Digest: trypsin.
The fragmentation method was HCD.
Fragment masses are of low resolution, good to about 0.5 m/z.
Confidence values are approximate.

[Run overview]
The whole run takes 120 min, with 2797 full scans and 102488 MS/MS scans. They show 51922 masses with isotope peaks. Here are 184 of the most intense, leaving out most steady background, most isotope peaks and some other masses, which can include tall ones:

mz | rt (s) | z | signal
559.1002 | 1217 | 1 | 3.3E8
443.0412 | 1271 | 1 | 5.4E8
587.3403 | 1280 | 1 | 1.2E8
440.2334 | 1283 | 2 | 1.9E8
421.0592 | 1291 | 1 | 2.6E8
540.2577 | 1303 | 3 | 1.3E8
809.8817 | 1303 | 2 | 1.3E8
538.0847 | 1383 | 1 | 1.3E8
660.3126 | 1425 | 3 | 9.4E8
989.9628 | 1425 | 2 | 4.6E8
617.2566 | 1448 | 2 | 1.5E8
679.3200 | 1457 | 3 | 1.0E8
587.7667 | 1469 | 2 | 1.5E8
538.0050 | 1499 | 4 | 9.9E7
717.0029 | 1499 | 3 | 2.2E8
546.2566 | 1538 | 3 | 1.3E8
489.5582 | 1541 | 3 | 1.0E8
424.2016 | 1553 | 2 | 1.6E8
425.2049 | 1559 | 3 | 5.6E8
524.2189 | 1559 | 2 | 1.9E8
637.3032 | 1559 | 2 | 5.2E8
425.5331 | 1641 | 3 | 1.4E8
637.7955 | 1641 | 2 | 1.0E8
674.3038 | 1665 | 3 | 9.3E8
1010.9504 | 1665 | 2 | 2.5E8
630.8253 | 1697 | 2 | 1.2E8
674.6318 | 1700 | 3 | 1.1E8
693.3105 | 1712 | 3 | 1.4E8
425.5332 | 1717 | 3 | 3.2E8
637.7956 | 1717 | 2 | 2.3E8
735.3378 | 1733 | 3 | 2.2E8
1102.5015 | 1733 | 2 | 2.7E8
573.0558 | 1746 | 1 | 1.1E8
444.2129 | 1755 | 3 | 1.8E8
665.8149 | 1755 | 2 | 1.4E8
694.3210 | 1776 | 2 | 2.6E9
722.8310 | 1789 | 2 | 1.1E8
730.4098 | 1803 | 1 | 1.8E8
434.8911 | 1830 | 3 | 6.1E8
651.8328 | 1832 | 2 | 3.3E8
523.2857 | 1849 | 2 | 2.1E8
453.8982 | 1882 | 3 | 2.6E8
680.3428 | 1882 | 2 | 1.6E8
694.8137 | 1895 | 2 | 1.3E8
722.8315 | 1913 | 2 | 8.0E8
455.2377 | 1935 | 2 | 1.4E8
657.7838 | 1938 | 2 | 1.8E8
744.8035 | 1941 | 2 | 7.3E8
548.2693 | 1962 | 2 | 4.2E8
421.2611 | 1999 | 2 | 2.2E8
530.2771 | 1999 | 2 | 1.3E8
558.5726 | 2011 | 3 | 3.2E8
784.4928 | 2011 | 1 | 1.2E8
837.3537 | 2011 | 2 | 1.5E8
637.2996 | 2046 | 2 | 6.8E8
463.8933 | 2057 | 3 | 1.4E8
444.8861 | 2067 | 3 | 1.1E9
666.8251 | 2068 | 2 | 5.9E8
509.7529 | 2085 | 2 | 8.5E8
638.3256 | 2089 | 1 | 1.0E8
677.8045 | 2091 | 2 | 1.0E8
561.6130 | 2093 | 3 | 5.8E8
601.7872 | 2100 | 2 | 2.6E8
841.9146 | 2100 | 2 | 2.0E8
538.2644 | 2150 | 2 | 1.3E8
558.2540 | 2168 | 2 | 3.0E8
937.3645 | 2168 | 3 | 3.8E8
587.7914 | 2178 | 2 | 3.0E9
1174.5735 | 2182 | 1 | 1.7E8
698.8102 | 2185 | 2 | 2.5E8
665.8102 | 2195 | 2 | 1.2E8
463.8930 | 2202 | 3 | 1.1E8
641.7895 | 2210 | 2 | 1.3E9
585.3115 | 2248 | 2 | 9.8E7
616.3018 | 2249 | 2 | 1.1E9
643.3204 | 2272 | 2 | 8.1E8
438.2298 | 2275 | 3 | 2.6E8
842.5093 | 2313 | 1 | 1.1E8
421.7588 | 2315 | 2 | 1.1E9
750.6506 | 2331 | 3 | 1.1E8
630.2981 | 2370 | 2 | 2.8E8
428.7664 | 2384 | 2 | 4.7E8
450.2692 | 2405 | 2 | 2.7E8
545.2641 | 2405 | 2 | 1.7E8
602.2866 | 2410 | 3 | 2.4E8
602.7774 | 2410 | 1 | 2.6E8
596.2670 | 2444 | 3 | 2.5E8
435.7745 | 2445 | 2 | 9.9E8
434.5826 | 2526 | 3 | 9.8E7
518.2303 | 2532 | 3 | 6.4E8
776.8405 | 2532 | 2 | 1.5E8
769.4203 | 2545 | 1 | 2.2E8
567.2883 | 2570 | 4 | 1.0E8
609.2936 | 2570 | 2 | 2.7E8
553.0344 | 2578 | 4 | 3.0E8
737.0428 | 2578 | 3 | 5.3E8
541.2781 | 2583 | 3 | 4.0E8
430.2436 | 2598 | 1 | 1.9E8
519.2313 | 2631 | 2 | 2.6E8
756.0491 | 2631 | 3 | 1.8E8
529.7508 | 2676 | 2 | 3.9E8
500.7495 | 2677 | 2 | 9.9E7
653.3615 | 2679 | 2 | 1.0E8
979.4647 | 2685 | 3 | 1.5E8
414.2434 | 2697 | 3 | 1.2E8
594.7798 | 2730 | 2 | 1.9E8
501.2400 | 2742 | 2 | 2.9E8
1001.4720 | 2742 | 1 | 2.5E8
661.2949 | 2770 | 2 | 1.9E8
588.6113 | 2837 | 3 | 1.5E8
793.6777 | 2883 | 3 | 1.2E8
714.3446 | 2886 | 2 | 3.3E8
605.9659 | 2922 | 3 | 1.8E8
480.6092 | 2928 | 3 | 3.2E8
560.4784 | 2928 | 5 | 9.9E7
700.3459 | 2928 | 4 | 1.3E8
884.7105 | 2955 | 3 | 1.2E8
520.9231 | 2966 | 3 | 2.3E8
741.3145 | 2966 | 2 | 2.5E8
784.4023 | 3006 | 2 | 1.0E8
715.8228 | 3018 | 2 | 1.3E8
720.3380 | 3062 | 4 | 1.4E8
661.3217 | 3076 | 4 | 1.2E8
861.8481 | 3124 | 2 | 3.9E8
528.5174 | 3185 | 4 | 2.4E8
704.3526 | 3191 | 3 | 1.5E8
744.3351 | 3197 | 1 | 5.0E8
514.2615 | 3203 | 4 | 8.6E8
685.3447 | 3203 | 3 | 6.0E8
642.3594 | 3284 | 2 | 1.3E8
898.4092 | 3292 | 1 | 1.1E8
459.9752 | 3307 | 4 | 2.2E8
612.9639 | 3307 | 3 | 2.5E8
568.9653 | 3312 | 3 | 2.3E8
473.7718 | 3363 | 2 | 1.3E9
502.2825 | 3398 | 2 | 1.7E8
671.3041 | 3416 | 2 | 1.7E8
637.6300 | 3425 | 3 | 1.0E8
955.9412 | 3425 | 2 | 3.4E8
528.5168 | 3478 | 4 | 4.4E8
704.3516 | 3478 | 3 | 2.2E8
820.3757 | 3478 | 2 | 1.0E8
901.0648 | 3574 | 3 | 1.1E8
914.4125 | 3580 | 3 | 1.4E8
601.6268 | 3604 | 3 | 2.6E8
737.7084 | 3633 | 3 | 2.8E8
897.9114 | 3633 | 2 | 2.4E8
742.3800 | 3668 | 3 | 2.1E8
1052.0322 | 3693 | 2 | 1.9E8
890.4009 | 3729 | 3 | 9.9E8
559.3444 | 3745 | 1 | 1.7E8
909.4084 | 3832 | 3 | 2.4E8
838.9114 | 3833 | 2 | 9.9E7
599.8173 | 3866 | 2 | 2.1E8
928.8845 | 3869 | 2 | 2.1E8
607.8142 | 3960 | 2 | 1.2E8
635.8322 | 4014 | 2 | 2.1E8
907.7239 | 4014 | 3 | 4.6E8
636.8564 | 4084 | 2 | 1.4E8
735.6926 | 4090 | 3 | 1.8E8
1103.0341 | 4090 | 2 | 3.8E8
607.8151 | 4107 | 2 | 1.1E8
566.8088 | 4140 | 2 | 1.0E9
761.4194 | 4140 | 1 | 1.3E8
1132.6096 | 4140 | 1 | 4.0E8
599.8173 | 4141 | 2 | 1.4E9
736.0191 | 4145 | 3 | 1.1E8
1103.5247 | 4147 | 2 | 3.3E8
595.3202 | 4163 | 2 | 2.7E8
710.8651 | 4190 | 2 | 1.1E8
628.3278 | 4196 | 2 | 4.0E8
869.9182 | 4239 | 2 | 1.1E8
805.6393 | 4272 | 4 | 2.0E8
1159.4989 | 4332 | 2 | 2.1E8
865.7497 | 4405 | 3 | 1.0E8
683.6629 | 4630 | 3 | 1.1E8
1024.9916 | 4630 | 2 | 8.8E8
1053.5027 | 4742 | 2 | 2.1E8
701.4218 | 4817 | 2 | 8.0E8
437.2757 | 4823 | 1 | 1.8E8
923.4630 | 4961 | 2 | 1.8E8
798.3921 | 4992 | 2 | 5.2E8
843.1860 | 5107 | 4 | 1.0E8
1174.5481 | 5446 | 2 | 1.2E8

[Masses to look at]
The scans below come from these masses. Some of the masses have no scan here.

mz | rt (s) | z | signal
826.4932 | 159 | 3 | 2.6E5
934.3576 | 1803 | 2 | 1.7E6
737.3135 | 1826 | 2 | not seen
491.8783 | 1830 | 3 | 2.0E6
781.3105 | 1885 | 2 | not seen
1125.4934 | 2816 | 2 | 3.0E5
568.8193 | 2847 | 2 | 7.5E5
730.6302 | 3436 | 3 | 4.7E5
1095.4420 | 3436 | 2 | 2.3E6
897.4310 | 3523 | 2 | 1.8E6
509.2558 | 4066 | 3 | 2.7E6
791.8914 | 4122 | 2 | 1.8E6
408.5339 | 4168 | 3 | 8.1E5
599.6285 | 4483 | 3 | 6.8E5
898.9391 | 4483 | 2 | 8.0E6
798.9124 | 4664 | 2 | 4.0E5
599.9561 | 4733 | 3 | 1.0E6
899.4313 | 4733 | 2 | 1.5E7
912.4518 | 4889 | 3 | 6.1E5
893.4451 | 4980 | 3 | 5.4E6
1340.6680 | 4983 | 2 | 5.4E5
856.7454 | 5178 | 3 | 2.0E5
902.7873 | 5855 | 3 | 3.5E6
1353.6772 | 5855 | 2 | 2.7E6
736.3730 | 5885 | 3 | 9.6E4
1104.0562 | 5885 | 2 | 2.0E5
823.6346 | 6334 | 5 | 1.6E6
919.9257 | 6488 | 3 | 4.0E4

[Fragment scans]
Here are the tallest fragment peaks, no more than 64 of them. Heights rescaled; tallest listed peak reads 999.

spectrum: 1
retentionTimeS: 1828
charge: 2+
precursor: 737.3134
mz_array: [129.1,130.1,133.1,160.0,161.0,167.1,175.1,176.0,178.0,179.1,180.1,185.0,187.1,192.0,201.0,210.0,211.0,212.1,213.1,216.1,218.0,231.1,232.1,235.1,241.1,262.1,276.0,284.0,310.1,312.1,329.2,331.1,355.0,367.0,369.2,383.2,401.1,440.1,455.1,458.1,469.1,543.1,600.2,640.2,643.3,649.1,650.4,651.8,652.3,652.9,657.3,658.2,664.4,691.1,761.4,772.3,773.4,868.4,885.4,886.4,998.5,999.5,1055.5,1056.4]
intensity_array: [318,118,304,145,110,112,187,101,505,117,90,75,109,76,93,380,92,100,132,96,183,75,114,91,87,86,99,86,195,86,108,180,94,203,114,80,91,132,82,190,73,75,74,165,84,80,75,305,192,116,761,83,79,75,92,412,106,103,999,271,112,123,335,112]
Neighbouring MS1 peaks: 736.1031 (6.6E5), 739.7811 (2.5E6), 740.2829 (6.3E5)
Putative IDs: {"EEC[+57.0215]GILDGC[+57.0215]AHGR": "confident"}
Matched peaks: y8+ 885.4, y6+ 657.3, y7+ 772.3, y10+ 1055.5, y8+ M+1 886.4, b4-H2O+ 458.1, y1+ 175.1, y6-NH3+ 640.2, y4+ 440.1, y3+ 369.2, y2+ 232.1, y9+ 998.5, y10+ M+1 1056.4, y6++ 329.2, y7+ M+1 773.4, b3-H2O+ 401.1, b2-H2O+ 241.1, y6+ M+1 658.2, b12++ 650.4, a2+ 231.1, y5+ 600.2

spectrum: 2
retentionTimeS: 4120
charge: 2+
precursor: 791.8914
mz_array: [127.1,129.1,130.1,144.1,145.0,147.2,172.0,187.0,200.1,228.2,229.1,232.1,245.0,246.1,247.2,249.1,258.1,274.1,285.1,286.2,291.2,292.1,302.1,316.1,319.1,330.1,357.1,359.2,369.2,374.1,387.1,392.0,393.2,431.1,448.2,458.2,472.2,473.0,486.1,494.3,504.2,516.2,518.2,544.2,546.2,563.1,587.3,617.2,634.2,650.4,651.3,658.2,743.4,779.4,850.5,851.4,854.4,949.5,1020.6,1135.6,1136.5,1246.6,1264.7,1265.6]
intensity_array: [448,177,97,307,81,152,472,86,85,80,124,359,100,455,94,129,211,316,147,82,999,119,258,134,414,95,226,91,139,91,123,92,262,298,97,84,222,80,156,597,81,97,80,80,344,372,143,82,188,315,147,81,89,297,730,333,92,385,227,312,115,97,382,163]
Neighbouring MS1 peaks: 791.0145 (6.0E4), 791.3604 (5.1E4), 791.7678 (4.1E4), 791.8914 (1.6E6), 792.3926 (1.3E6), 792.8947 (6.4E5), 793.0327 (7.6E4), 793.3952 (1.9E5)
Putative IDs: {"[+57.0215]-NFEDAVAEGVTFVK": "leaning"}
Matched peaks: a2+ 291.2, y8+ 850.5, y4+ 494.3, b1+ 172.0, y2+ 246.1, b2+ 319.1, y9+ 949.5, y12+ 1264.7, b4+ 563.1, b4-NH3+ 546.2, y8+ M+1 851.4, y6+ 650.4, y11+ 1135.6, a1+ 144.1, b3-NH3+ 431.1, y7+ 779.4, y3+ 393.2, b2-NH3+ 302.1, y10+ 1020.6, b5+ 634.2, y1-H2O+ 129.1, y12+ M+1 1265.6, y1+ 147.2, y6+ M+1 651.3, y2-NH3+ 229.1, y11+ M+1 1136.5, y12-H2O+ 1246.6, b3+ 448.2, b5-NH3+ 617.2, y2-H2O+ 228.2

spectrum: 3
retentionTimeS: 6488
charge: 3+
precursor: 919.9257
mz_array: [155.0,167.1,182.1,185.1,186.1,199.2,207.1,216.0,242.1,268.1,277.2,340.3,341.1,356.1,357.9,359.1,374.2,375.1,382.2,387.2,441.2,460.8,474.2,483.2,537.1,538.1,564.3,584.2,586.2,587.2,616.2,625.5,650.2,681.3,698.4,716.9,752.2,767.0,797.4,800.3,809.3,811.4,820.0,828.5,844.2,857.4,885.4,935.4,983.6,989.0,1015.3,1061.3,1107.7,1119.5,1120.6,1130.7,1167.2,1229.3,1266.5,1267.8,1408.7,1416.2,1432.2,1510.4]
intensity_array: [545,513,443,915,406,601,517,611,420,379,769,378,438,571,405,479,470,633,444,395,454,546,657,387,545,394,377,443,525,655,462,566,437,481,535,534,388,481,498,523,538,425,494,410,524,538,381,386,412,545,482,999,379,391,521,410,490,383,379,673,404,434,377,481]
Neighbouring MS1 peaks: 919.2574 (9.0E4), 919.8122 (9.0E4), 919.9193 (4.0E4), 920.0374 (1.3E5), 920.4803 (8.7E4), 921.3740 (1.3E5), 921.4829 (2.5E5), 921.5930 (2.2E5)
Putative IDs: unassigned

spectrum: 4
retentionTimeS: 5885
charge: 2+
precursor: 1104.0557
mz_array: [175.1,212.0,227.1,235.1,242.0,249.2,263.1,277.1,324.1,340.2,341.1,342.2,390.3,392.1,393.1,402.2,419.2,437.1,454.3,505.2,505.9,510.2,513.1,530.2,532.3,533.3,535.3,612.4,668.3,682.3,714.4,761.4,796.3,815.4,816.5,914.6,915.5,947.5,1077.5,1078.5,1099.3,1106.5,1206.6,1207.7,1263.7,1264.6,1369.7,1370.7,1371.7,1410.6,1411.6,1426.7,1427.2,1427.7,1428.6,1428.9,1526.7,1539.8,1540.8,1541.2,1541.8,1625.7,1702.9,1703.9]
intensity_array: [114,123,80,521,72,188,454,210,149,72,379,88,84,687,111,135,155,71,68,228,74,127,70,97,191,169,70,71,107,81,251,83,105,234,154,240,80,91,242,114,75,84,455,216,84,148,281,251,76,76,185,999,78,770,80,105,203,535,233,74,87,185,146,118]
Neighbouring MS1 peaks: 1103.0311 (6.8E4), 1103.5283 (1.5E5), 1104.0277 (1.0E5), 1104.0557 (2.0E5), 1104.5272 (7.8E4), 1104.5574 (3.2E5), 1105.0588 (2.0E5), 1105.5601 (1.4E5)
Putative IDs: {"DFELYLGYEYVTALQNLR": "confident"}
Matched peaks: y12+ 1426.7, b3+ 392.1, y13+ 1539.8, a2+ 235.1, y10+ 1206.6, b2+ 263.1, y11+ 1369.7, y6+ 714.4, y11+ M+1 1370.7, y9+ 1077.5, y8+ 914.6, y7+ 815.4, y13+ M+1 1540.8, b4+ 505.2, y10+ M+1 1207.7, y7+ M+1 816.5, y14+ 1702.9, y3+ 402.2, y14+ M+1 1703.9, y1+ 175.1, y9+ M+1 1078.5, b3+ M+1 393.1, b5+ 668.3, y4+ 530.2, y13-H2O++ 761.4, y8+ M+1 915.5

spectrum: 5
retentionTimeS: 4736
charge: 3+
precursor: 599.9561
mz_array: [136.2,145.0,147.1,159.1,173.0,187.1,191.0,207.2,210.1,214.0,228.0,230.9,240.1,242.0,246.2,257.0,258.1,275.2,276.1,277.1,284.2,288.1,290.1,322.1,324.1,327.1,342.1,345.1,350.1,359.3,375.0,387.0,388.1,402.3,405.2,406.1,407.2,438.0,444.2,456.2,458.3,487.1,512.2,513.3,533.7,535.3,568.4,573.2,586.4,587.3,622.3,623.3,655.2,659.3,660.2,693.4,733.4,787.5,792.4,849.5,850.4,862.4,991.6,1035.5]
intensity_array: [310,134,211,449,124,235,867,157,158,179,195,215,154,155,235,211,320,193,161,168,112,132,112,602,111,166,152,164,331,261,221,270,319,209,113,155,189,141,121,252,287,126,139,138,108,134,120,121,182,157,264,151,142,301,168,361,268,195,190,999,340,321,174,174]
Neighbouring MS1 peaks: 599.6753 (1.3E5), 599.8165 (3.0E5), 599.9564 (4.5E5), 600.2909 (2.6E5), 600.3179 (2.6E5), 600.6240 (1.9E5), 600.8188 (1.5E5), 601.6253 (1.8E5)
Putative IDs: {"N[+0.9840]GDGEVSFEEFQVLVK": "confident"}
Matched peaks: y7+ 862.4, y4+ 458.3, y6+ 733.4, y3+ 359.3, y2+ 246.2, y1+ 147.1, y5+ 586.4, y8+ 991.6, b4+ 345.1, a2+ 145.0, b3+ 288.1, b2+ 173.0, b6+ 573.2, b10++ 533.7

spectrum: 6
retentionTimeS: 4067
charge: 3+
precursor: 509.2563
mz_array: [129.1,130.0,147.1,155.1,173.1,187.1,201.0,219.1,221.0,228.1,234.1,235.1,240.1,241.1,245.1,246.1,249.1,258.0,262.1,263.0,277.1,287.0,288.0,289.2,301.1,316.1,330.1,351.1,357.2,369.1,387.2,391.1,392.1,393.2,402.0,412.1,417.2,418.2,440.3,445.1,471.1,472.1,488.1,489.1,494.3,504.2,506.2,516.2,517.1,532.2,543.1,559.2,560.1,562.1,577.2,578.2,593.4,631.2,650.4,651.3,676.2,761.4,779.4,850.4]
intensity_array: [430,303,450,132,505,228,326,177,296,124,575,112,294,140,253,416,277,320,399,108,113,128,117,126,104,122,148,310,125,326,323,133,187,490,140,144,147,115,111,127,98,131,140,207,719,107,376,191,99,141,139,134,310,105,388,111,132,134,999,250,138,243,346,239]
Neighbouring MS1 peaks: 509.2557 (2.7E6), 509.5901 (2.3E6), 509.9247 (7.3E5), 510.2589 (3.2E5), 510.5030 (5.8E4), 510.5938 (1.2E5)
Putative IDs: {"NFDEAVAEGVTFVK": "leaning", "NFEDAVAEGVTFVK": "doubtful"}
Another sequence also explains some of the peaks.
Matched peaks (first sequence): y6+ 650.4, y4+ 494.3, a2+ 234.1, y3+ 393.2, y1+ 147.1, y1-H2O+ 129.1, y2+ 246.1, b2+ 262.1, b5+ 577.2, b4+ 506.2, y7+ 779.4, b2-NH3+ 245.1, y6+ M+1 651.3, y8+ 850.4, b4-NH3+ 489.1, b6+ 676.2, b5-H2O+ 559.2, y5+ 593.4, y2-H2O+ 228.1, b5+ M+1 578.2

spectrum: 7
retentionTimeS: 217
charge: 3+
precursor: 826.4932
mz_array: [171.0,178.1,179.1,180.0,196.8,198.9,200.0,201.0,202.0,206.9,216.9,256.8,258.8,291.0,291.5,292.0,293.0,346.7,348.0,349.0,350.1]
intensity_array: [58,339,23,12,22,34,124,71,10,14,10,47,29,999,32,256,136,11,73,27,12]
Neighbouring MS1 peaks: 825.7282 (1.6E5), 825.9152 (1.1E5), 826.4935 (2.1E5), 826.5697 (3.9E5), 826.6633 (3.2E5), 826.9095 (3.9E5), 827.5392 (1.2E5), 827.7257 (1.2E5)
Putative IDs: no reliable match

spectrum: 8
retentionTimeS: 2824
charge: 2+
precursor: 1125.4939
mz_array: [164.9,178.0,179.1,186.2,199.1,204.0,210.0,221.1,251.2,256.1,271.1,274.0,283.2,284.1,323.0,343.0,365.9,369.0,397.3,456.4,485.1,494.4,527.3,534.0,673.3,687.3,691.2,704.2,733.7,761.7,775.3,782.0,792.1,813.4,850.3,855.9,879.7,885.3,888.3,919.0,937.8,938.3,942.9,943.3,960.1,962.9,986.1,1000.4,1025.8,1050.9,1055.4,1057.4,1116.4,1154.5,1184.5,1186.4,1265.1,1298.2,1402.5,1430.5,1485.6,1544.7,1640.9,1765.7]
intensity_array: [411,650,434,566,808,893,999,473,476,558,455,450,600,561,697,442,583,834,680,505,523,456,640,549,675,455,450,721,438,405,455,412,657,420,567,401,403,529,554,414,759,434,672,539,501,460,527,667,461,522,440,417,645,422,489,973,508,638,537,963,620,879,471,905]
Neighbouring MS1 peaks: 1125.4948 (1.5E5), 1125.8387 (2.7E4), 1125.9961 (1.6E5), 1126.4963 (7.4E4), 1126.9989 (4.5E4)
Putative IDs: no peptide assigned

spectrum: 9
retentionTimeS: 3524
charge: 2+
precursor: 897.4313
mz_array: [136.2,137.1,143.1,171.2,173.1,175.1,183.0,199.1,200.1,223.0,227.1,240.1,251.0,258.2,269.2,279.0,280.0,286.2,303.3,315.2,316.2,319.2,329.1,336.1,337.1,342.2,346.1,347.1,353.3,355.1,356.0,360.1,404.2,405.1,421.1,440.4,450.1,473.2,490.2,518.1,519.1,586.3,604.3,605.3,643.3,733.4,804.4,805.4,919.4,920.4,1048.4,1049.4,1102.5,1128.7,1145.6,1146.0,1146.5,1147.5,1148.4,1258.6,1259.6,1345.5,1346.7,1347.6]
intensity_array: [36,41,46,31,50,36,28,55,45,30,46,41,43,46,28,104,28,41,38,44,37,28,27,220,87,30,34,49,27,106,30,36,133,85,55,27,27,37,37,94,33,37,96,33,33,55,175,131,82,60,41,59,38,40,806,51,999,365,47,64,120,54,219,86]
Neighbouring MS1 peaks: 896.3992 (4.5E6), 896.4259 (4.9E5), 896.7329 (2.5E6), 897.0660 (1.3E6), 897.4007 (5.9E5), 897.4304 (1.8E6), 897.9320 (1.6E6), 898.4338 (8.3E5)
Putative IDs: {"YDGLSLPEDAETVTAGR": "confident"}
Matched peaks: y11+ 1145.6, b3+ 336.1, y8+ 804.4, y4+ 404.2, b2+ 279.0, y6+ 604.3, b5-H2O+ 518.1, y9+ 919.4, y12+ 1258.6, y9+ M+1 920.4, y7+ 733.4, a4+ 421.1, a2+ 251.0, y3-NH3+ 286.2, y10+ 1048.4, y3+ 303.3, y6-H2O+ 586.3, y1+ 175.1, b5-H2O+ M+1 519.1, y6+ M+1 605.3

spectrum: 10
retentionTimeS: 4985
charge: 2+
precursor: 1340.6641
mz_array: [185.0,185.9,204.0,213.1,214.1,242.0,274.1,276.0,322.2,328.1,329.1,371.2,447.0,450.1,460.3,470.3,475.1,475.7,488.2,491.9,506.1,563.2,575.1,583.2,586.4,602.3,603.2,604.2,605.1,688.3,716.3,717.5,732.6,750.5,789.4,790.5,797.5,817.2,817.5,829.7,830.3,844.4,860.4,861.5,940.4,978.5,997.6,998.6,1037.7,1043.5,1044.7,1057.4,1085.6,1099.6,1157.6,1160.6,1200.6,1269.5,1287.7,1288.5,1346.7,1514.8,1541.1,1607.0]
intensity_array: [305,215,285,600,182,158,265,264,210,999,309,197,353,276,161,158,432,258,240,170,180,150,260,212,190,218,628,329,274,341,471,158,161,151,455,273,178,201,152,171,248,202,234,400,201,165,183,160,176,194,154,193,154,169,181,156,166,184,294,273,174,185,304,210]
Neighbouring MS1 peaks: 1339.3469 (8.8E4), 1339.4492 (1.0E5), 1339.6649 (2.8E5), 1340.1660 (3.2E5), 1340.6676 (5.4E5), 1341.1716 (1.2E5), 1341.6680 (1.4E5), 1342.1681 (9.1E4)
Putative IDs: {"DPDFQILEDGSVYTTHAILLSSEK as its M+2 isotope": "confident"}
Matched peaks: b3+ 328.1, b5+ 603.2, b2+ 213.1, b6+ 716.3, y7+ 789.4, b4+ 475.1, a6+ 688.3, b5+ M+1 604.2, a2+ 185.0, y4+ 450.1, y7+ M+1 790.5, y2+ 276.0, a5+ 575.1, y8+ 860.4, b8-H2O+ 940.4, y9+ 997.6, b11-NH3+ 1200.6, b6+ M+1 717.5, y5+ 563.2

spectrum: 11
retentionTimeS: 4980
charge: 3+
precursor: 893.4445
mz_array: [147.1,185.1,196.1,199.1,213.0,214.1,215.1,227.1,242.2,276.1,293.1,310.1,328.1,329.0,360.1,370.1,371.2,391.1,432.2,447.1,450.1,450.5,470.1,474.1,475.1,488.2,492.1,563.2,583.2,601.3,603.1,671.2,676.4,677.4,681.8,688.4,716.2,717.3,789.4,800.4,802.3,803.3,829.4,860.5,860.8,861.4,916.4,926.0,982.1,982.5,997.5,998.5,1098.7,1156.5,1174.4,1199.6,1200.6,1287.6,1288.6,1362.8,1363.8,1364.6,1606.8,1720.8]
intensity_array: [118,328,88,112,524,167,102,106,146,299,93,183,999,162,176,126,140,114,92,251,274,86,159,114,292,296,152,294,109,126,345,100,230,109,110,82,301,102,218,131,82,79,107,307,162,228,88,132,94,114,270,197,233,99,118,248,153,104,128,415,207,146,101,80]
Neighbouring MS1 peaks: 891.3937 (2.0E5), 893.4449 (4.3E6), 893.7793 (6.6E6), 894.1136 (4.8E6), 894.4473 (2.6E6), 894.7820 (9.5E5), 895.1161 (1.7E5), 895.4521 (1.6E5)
Putative IDs: {"DPDFQILEDGSVYTTHAILLSSEK": "confident"}
Matched peaks: b3+ 328.1, b2+ 213.0, y12+ 1362.8, b5+ 603.1, a2+ 185.1, y8+ 860.5, b6+ 716.2, y2+ 276.1, y13+++ 488.2, y5+ 563.2, b4+ 475.1, y4+ 450.1, y9+ 997.5, a4+ 447.1, y11+ 1199.6, y10+ 1098.7, y6+ 676.4, y7+ 789.4, y12+ M+1 1363.8, y9+ M+1 998.5, b3-H2O+ 310.1, y16++ 860.8, y11+ M+1 1200.6, y1+ 147.1, y18++ 982.5, y12++ 681.8, y6+ M+1 677.4, b7+ 829.4, b6+ M+1 717.3, y4-H2O+ 432.2, y17-H2O++ 916.4, y16+ 1720.8

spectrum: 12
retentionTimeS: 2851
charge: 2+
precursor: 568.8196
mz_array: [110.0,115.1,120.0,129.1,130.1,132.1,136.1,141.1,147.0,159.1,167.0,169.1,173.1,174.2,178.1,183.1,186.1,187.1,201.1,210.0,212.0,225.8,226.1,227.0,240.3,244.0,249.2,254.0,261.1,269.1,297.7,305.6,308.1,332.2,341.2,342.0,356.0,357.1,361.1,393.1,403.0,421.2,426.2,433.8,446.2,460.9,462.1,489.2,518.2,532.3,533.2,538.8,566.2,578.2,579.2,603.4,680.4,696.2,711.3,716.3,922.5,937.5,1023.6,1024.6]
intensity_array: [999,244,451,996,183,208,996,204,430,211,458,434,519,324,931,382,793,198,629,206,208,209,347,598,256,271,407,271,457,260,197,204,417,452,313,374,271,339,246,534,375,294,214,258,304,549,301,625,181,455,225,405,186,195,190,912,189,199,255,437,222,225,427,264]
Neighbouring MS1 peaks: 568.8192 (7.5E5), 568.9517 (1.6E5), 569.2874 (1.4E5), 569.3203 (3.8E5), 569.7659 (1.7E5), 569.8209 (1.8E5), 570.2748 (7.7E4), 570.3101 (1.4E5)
Putative IDs: {"ISGYIASLANK": "confident"}
Matched peaks: y1-H2O+ 129.1, imm Y 136.1, y6+ 603.4, b2+ 201.1, a2+ 173.1, y2+ 261.1, y5+ 532.3, y3+ 332.2, y7+ 716.3, y1+ 147.0, y10+ 1023.6, b2-H2O+ 183.1, b4+ 421.2, y2-NH3+ 244.0, y10+ M+1 1024.6, b3-H2O+ 240.3

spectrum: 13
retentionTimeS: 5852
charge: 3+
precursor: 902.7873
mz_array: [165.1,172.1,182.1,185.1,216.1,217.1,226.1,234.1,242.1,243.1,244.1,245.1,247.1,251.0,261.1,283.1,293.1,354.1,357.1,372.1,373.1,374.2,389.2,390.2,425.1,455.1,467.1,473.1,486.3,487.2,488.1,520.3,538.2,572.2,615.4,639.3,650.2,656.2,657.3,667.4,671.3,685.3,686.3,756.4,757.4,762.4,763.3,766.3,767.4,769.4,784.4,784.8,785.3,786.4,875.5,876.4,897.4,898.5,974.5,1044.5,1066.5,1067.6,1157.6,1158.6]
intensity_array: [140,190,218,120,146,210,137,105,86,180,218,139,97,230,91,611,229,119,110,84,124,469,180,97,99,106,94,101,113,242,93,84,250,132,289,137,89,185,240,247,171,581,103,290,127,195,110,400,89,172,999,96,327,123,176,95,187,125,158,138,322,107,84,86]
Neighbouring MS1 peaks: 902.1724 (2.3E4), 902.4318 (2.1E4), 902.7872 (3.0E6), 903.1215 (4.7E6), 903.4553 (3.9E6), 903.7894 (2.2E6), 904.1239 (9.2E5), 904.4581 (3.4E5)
Putative IDs: {"LHTDAFVPGQPFELQFLVLENEY": "confident"}
Matched peaks: b7+ 784.4, b6+ 685.3, y6+ 766.3, b10+ 1066.5, a7+ 756.4, b5+ 538.2, y5+ 667.4, a6+ 657.3, b2+ 251.0, y2-H2O+ 293.1, y1+ 182.1, b10+ M+1 1067.6, b4++ or b2-NH3+ 234.1, b6+ M+1 686.3, y3+ 425.1, y5-NH3+ 650.2, y6+ M+1 767.4, b5-H2O+ 520.3

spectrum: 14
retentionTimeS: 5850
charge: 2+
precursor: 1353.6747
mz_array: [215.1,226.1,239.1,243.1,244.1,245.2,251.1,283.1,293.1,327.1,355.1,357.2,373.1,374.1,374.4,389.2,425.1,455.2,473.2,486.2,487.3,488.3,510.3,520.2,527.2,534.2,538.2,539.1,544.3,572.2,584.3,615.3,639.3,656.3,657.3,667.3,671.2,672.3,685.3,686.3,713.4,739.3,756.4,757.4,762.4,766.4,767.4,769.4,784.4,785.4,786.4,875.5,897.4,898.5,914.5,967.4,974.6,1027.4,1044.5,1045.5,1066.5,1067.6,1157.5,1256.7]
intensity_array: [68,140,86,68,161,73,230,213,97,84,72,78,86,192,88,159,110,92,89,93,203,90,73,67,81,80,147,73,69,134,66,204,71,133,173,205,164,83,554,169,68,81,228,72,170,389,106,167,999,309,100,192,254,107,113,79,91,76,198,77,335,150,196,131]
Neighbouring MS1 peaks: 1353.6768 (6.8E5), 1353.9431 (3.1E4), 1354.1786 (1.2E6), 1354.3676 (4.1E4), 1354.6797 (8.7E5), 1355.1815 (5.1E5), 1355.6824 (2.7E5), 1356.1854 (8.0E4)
The same neutral mass as scan 13, at another charge and at about the same time. Recurring here: scan 13's b2+, b5+, b6+, b7+, b10+, y3+ and y6+.
Putative IDs: {"LHTDAFVPGQPFELQFLVLENEY": "fairly confident"}
Matched peaks: b7+ 784.4, b6+ 685.3, y6+ 766.4, b10+ 1066.5, b7+ M+1 785.4, b2+ 251.1, a7+ 756.4, y5+ or b6-H2O+ 667.3, a6+ 657.3, b6+ M+1 686.3, b10+ M+1 1067.6, b5+ 538.2, b16++ 914.5, y3+ 425.1, y6+ M+1 767.4, y2-H2O+ 293.1, a5+ 510.3, b5-H2O+ 520.2

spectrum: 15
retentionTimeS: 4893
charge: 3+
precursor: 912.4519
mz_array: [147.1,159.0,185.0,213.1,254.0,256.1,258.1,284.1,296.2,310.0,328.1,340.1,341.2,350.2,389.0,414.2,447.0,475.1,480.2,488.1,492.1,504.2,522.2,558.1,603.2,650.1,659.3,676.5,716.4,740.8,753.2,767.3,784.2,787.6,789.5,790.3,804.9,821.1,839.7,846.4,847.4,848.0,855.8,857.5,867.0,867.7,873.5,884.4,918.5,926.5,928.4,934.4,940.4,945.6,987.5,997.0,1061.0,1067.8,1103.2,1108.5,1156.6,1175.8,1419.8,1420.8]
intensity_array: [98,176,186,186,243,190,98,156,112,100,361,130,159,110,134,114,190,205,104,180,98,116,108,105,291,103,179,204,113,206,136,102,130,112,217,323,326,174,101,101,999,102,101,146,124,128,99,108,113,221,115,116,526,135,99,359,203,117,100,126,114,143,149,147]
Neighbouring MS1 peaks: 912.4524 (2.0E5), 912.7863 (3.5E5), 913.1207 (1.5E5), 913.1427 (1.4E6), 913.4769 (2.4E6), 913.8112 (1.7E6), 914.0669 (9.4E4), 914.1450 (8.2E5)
Putative IDs: {"DPDFQILEDGSVYTTH[+57.0215]AILLSSEK": "doubtful"}
Matched peaks: b8-H2O+ 940.4, b3+ 328.1, b5+ 603.2, y7+ 789.5, b13++ 740.8, b4+ 475.1, y6+ 676.5, a2+ 185.0, b2+ 213.1, y12+ 1419.8, y12+ M+1 1420.8, b6+ 716.4, b3-H2O+ 310.0, y1+ 147.1

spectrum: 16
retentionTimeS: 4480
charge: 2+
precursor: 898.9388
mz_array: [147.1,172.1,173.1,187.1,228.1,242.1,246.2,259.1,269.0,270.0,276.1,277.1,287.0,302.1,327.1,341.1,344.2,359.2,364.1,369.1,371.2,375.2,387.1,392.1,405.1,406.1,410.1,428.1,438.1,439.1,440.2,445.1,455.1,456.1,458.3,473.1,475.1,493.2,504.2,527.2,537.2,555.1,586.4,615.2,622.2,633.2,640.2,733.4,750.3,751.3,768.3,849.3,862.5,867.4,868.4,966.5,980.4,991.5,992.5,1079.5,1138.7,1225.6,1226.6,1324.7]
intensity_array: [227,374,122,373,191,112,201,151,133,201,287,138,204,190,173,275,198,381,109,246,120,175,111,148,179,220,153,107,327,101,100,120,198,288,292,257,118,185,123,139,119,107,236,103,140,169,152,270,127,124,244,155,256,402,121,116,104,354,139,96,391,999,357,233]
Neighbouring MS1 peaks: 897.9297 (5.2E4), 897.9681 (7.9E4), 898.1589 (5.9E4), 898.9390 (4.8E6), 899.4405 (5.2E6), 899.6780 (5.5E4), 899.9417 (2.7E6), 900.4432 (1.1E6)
Relative to scan 5, the neutral mass is about 0.98 Da lighter. The peaks in common include that scan's y1+, y2+, y3+, y4+, y5+, y6+, y7+ and y8+.
Putative IDs: {"NGDGEVSFEEFQVLVK": "confident"}
Matched peaks: y10+ 1225.6, y9+ 1138.7, y3+ 359.2, b2+ 172.1, y10+ M+1 1226.6, y8+ 991.5, y4+ 458.3, b5-NH3+ 456.1, y3-H2O+ 341.1, y6+ 733.4, b5+ 473.1, y7+ 862.5, y5+ 586.4, y11+ 1324.7, y1+ 147.1, b3+ 287.0, b3-NH3+ 270.0, y2+ 246.2, b4+ 344.2, b5-H2O+ 455.1, y2-H2O+ 228.1, b4-NH3+ 327.1, a3+ 259.1, y8+ M+1 992.5, b3-H2O+ 269.0, a5+ 445.1, b6-NH3+ 555.1

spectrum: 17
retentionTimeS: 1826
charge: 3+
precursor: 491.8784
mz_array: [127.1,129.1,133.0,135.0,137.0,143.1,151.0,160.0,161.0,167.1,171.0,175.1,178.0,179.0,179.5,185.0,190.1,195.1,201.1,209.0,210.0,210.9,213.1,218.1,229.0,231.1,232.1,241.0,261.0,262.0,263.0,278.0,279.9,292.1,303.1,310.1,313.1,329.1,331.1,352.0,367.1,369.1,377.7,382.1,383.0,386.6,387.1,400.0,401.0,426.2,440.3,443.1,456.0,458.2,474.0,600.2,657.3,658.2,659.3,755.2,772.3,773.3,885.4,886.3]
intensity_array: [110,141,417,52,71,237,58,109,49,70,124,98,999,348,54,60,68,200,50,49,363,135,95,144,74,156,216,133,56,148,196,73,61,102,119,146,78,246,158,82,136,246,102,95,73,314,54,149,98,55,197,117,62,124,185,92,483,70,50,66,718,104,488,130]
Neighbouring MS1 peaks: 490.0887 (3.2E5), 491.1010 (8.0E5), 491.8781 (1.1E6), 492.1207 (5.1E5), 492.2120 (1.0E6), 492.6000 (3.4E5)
The same neutral mass as scan 1, at another charge and at about the same time. The peaks in common include scan 1's y2+, y3+, y4+, y5+, y6+, y6++, y7+ and y8+.
Putative IDs: {"EEC[+57.0215]GILDGC[+57.0215]AHGR": "confident"}
Matched peaks: y7+ 772.3, y8+ 885.4, y6+ 657.3, y7++ 386.6, y3+ 369.1, y6++ 329.1, y2+ 232.1, y4+ 440.3, a2+ 231.1, b2-H2O+ 241.0, y8+ M+1 886.3, b4-H2O+ 458.2, y8++ or y12-H2O+++ 443.1, y7+ M+1 773.3, y1+ 175.1, y5+ 600.2, y6+ M+1 658.2, y7-NH3+ 755.2, y3++ 185.0

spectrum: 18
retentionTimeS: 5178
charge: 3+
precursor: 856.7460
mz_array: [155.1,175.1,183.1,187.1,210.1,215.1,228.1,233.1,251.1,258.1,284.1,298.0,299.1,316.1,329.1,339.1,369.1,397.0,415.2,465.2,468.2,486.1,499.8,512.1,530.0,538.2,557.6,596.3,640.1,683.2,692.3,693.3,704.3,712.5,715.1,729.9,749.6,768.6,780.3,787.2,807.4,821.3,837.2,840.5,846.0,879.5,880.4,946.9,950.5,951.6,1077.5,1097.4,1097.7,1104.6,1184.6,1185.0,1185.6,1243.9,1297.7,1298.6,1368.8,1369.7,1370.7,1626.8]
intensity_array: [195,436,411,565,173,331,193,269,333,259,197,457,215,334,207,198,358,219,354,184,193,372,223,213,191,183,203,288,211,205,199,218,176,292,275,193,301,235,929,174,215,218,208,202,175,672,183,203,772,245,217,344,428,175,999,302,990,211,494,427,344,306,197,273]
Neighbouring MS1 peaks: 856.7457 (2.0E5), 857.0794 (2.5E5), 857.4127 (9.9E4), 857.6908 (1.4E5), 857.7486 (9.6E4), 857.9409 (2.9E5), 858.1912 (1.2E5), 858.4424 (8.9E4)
Putative IDs: {"EADVNEEGVQEALSFAVSEFNKR": "confident"}
Matched peaks: y6+ 780.3, y8+ 950.5, y7+ 879.5, y11+ 1297.7, y1+ 175.1, y9+ 1097.7, y11+ M+1 1298.6, b2-H2O+ 183.1, b4+ 415.2, y12+ 1368.8, b3+ 316.1, y12+ M+1 1369.7, y21++ 1185.0, y13++ 749.6, y8+ M+1 951.6, y5+ or b13++ 693.3, y19++ 1077.5, y7+ M+1 880.4, b7+ 787.2

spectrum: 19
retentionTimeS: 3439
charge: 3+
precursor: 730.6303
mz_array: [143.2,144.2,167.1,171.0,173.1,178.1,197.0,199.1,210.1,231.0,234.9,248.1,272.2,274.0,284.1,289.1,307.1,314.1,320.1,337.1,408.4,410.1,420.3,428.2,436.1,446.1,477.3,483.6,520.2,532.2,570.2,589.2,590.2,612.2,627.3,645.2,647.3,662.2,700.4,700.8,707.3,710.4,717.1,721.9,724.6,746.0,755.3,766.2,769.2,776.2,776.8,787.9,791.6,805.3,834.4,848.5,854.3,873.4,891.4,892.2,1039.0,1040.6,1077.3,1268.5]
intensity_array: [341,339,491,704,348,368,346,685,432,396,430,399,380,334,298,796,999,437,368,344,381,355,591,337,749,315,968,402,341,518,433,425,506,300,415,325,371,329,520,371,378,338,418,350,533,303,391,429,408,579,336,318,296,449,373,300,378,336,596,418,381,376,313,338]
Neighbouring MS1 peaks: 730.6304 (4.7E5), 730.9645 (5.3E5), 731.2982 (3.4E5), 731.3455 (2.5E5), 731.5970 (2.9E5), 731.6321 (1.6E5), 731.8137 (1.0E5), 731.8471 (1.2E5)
Putative IDs: {"C[+57.0215]QFNNEEDDFGDEIGIC[+57.0215]K": "confident"}
Matched peaks: y2+ 307.1, y4+ 477.3, b2+ 289.1, b3+ 436.1, y8+ 891.4, y3+ 420.3, precursor-H2O+++ 724.6, y5+ 590.2, y7+ 834.4, y11+ 1268.5, b13-H2O++ 791.6

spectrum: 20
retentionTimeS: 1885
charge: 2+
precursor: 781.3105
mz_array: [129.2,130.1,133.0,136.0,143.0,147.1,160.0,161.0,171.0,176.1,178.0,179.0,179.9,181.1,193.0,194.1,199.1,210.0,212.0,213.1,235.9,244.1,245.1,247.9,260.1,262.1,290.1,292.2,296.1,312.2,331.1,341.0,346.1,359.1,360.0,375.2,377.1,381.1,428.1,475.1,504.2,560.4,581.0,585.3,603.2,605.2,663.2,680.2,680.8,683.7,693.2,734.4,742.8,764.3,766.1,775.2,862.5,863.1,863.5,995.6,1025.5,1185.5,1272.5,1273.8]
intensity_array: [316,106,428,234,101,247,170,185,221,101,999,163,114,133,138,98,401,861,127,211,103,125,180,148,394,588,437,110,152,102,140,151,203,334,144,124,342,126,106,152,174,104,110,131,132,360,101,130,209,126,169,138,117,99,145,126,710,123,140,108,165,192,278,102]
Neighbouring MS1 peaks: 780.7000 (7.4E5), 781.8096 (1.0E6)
Putative IDs: {"C[+57.0215]ESC[+57.0215]YGAETEDIK": "confident"}
Matched peaks: y8+ 862.5, a2+ 262.1, b2+ 290.1, a1+ 133.0, y2+ 260.1, y5+ 605.2, b3+ 377.1, b3-H2O+ 359.1, y1-H2O+ 129.2, y11+ 1272.5, y1+ 147.1, imm Y 136.0, y10+ 1185.5, y4+ 504.2, y9+ 1025.5, y6+ 734.4, y3+ 375.2

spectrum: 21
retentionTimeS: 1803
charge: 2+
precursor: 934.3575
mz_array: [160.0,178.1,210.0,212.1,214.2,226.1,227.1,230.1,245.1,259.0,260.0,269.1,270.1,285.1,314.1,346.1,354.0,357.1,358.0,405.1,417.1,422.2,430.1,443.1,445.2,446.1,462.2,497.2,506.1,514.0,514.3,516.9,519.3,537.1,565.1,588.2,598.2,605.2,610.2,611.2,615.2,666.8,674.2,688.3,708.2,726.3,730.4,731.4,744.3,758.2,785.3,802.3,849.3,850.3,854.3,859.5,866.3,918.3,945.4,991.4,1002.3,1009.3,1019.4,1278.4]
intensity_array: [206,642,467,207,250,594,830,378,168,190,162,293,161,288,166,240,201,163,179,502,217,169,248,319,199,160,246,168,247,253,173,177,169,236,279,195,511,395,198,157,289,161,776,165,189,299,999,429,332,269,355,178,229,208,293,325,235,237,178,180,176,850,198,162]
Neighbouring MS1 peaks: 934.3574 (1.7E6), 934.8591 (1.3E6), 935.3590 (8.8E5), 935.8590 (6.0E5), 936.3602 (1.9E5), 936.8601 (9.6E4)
Putative IDs: {"VGGAC[+57.0215]C[+57.0215]PM[+15.9949]C[+57.0215]PGDSTGTQP": "fairly confident"}
Matched peaks: b9+ 1009.3, y2-H2O+ 226.1, b6+ 605.2, y9+ 859.5, b4+ 285.1, b3+ 214.2, b8+ 849.3, a5+ 417.1, b5+ 445.2, y10+ 1019.4, b9-H2O+ 991.4, y10-NH3+ 1002.3, y7-NH3+ 688.3, b12+ 1278.4

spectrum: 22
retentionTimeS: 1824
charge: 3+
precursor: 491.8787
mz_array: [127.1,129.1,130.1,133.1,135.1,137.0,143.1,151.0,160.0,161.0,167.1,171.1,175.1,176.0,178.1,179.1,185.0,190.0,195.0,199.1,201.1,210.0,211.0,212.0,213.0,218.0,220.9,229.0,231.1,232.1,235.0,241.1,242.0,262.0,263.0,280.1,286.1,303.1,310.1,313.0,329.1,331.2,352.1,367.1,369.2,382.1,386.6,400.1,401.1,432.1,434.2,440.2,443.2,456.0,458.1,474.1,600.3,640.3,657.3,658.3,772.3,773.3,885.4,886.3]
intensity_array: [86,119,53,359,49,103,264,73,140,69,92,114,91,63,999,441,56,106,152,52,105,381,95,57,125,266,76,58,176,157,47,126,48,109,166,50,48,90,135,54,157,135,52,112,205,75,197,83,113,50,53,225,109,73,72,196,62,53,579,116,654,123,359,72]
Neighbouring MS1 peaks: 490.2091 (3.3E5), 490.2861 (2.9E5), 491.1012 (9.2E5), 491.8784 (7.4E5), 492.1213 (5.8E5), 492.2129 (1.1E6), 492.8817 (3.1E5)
Same precursor as scan 17 and at about the same time. Shared peaks include scan 17's y3++, y4+, y5+, y6+, y6++, y7+, y7++ and y8+.
Putative IDs: {"EEC[+57.0215]GILDGC[+57.0215]AHGR": "confident"}
Matched peaks: y7+ 772.3, y6+ 657.3, b3++ 210.0, y8+ 885.4, y4+ 440.2, y3+ 369.2, y7++ 386.6, a2+ 231.1, y2+ 232.1, y6++ 329.1, b2-H2O+ 241.1, y7+ M+1 773.3, y6+ M+1 658.3, b3-H2O+ 401.1, y8++ 443.2, y1+ 175.1, b4-H2O+ 458.1, y8+ M+1 886.3, y5+ 600.3, y3++ 185.0, y8-H2O++ 434.2, y6-NH3+ 640.3

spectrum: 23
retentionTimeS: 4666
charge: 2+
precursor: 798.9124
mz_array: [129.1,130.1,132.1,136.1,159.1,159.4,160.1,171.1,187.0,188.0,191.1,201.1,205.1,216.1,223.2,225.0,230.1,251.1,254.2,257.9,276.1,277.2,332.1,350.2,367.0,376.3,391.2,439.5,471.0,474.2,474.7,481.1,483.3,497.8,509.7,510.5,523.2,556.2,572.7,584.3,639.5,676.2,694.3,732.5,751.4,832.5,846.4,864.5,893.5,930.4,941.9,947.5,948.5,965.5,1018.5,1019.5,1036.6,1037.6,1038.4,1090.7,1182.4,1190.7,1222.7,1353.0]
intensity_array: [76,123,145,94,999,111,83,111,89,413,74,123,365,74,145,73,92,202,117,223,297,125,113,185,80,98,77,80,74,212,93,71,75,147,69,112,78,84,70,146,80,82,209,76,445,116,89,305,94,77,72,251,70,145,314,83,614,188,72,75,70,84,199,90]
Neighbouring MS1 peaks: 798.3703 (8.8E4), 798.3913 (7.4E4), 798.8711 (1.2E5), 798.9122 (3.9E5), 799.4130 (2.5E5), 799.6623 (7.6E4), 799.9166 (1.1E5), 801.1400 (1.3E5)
Putative IDs: {"HIVSEQGITAWVAW": "confident"}
Matched peaks: imm W 159.1, b10+ 1036.6, b7+ 751.4, y1-NH3+ 188.0, y1+ 205.1, b10-H2O+ 1018.5, b8+ 864.5, y2+ 276.1, b9-H2O+ 947.5, b6+ 694.3, b2+ 251.1, b11+ 1222.7, b10+ M+1 1037.6, b3+ 350.2, a2+ 223.2, b9+ 965.5, b3-H2O+ 332.1, b7++ 376.3, y7+ 846.4, y1-H2O+ 187.0, b6-H2O+ 676.2, b9++ 483.3

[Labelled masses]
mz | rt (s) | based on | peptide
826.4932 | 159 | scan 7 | unknown
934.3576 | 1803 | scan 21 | VGGAC[+57.0215]C[+57.0215]PM[+15.9949]C[+57.0215]PGDSTGTQP
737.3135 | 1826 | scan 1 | EEC[+57.0215]GILDGC[+57.0215]AHGR
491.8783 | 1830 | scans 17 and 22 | EEC[+57.0215]GILDGC[+57.0215]AHGR
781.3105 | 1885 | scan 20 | C[+57.0215]ESC[+57.0215]YGAETEDIK
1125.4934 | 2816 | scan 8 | unknown
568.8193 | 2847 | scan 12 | ISGYIASLANK
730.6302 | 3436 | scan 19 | C[+57.0215]QFNNEEDDFGDEIGIC[+57.0215]K
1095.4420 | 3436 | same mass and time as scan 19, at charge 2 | C[+57.0215]QFNNEEDDFGDEIGIC[+57.0215]K
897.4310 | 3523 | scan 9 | YDGLSLPEDAETVTAGR
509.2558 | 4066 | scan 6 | NFDEAVAEGVTFVK (uncertain)
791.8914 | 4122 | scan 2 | [+57.0215]-NFEDAVAEGVTFVK (uncertain)
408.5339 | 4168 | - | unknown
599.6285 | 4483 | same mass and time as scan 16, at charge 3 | NGDGEVSFEEFQVLVK
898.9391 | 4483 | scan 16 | NGDGEVSFEEFQVLVK
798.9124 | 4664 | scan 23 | HIVSEQGITAWVAW
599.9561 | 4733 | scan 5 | N[+0.9840]GDGEVSFEEFQVLVK
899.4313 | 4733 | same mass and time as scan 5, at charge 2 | N[+0.9840]GDGEVSFEEFQVLVK
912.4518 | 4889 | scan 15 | DPDFQILEDGSVYTTH[+57.0215]AILLSSEK (only a guess)
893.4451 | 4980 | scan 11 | DPDFQILEDGSVYTTHAILLSSEK
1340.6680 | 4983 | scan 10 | DPDFQILEDGSVYTTHAILLSSEK as its M+2 isotope
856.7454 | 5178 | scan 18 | EADVNEEGVQEALSFAVSEFNKR
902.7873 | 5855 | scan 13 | LHTDAFVPGQPFELQFLVLENEY
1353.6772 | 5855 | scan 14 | LHTDAFVPGQPFELQFLVLENEY
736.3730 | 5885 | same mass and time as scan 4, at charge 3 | DFELYLGYEYVTALQNLR
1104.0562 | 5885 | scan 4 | DFELYLGYEYVTALQNLR
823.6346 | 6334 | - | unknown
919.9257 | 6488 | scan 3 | unknown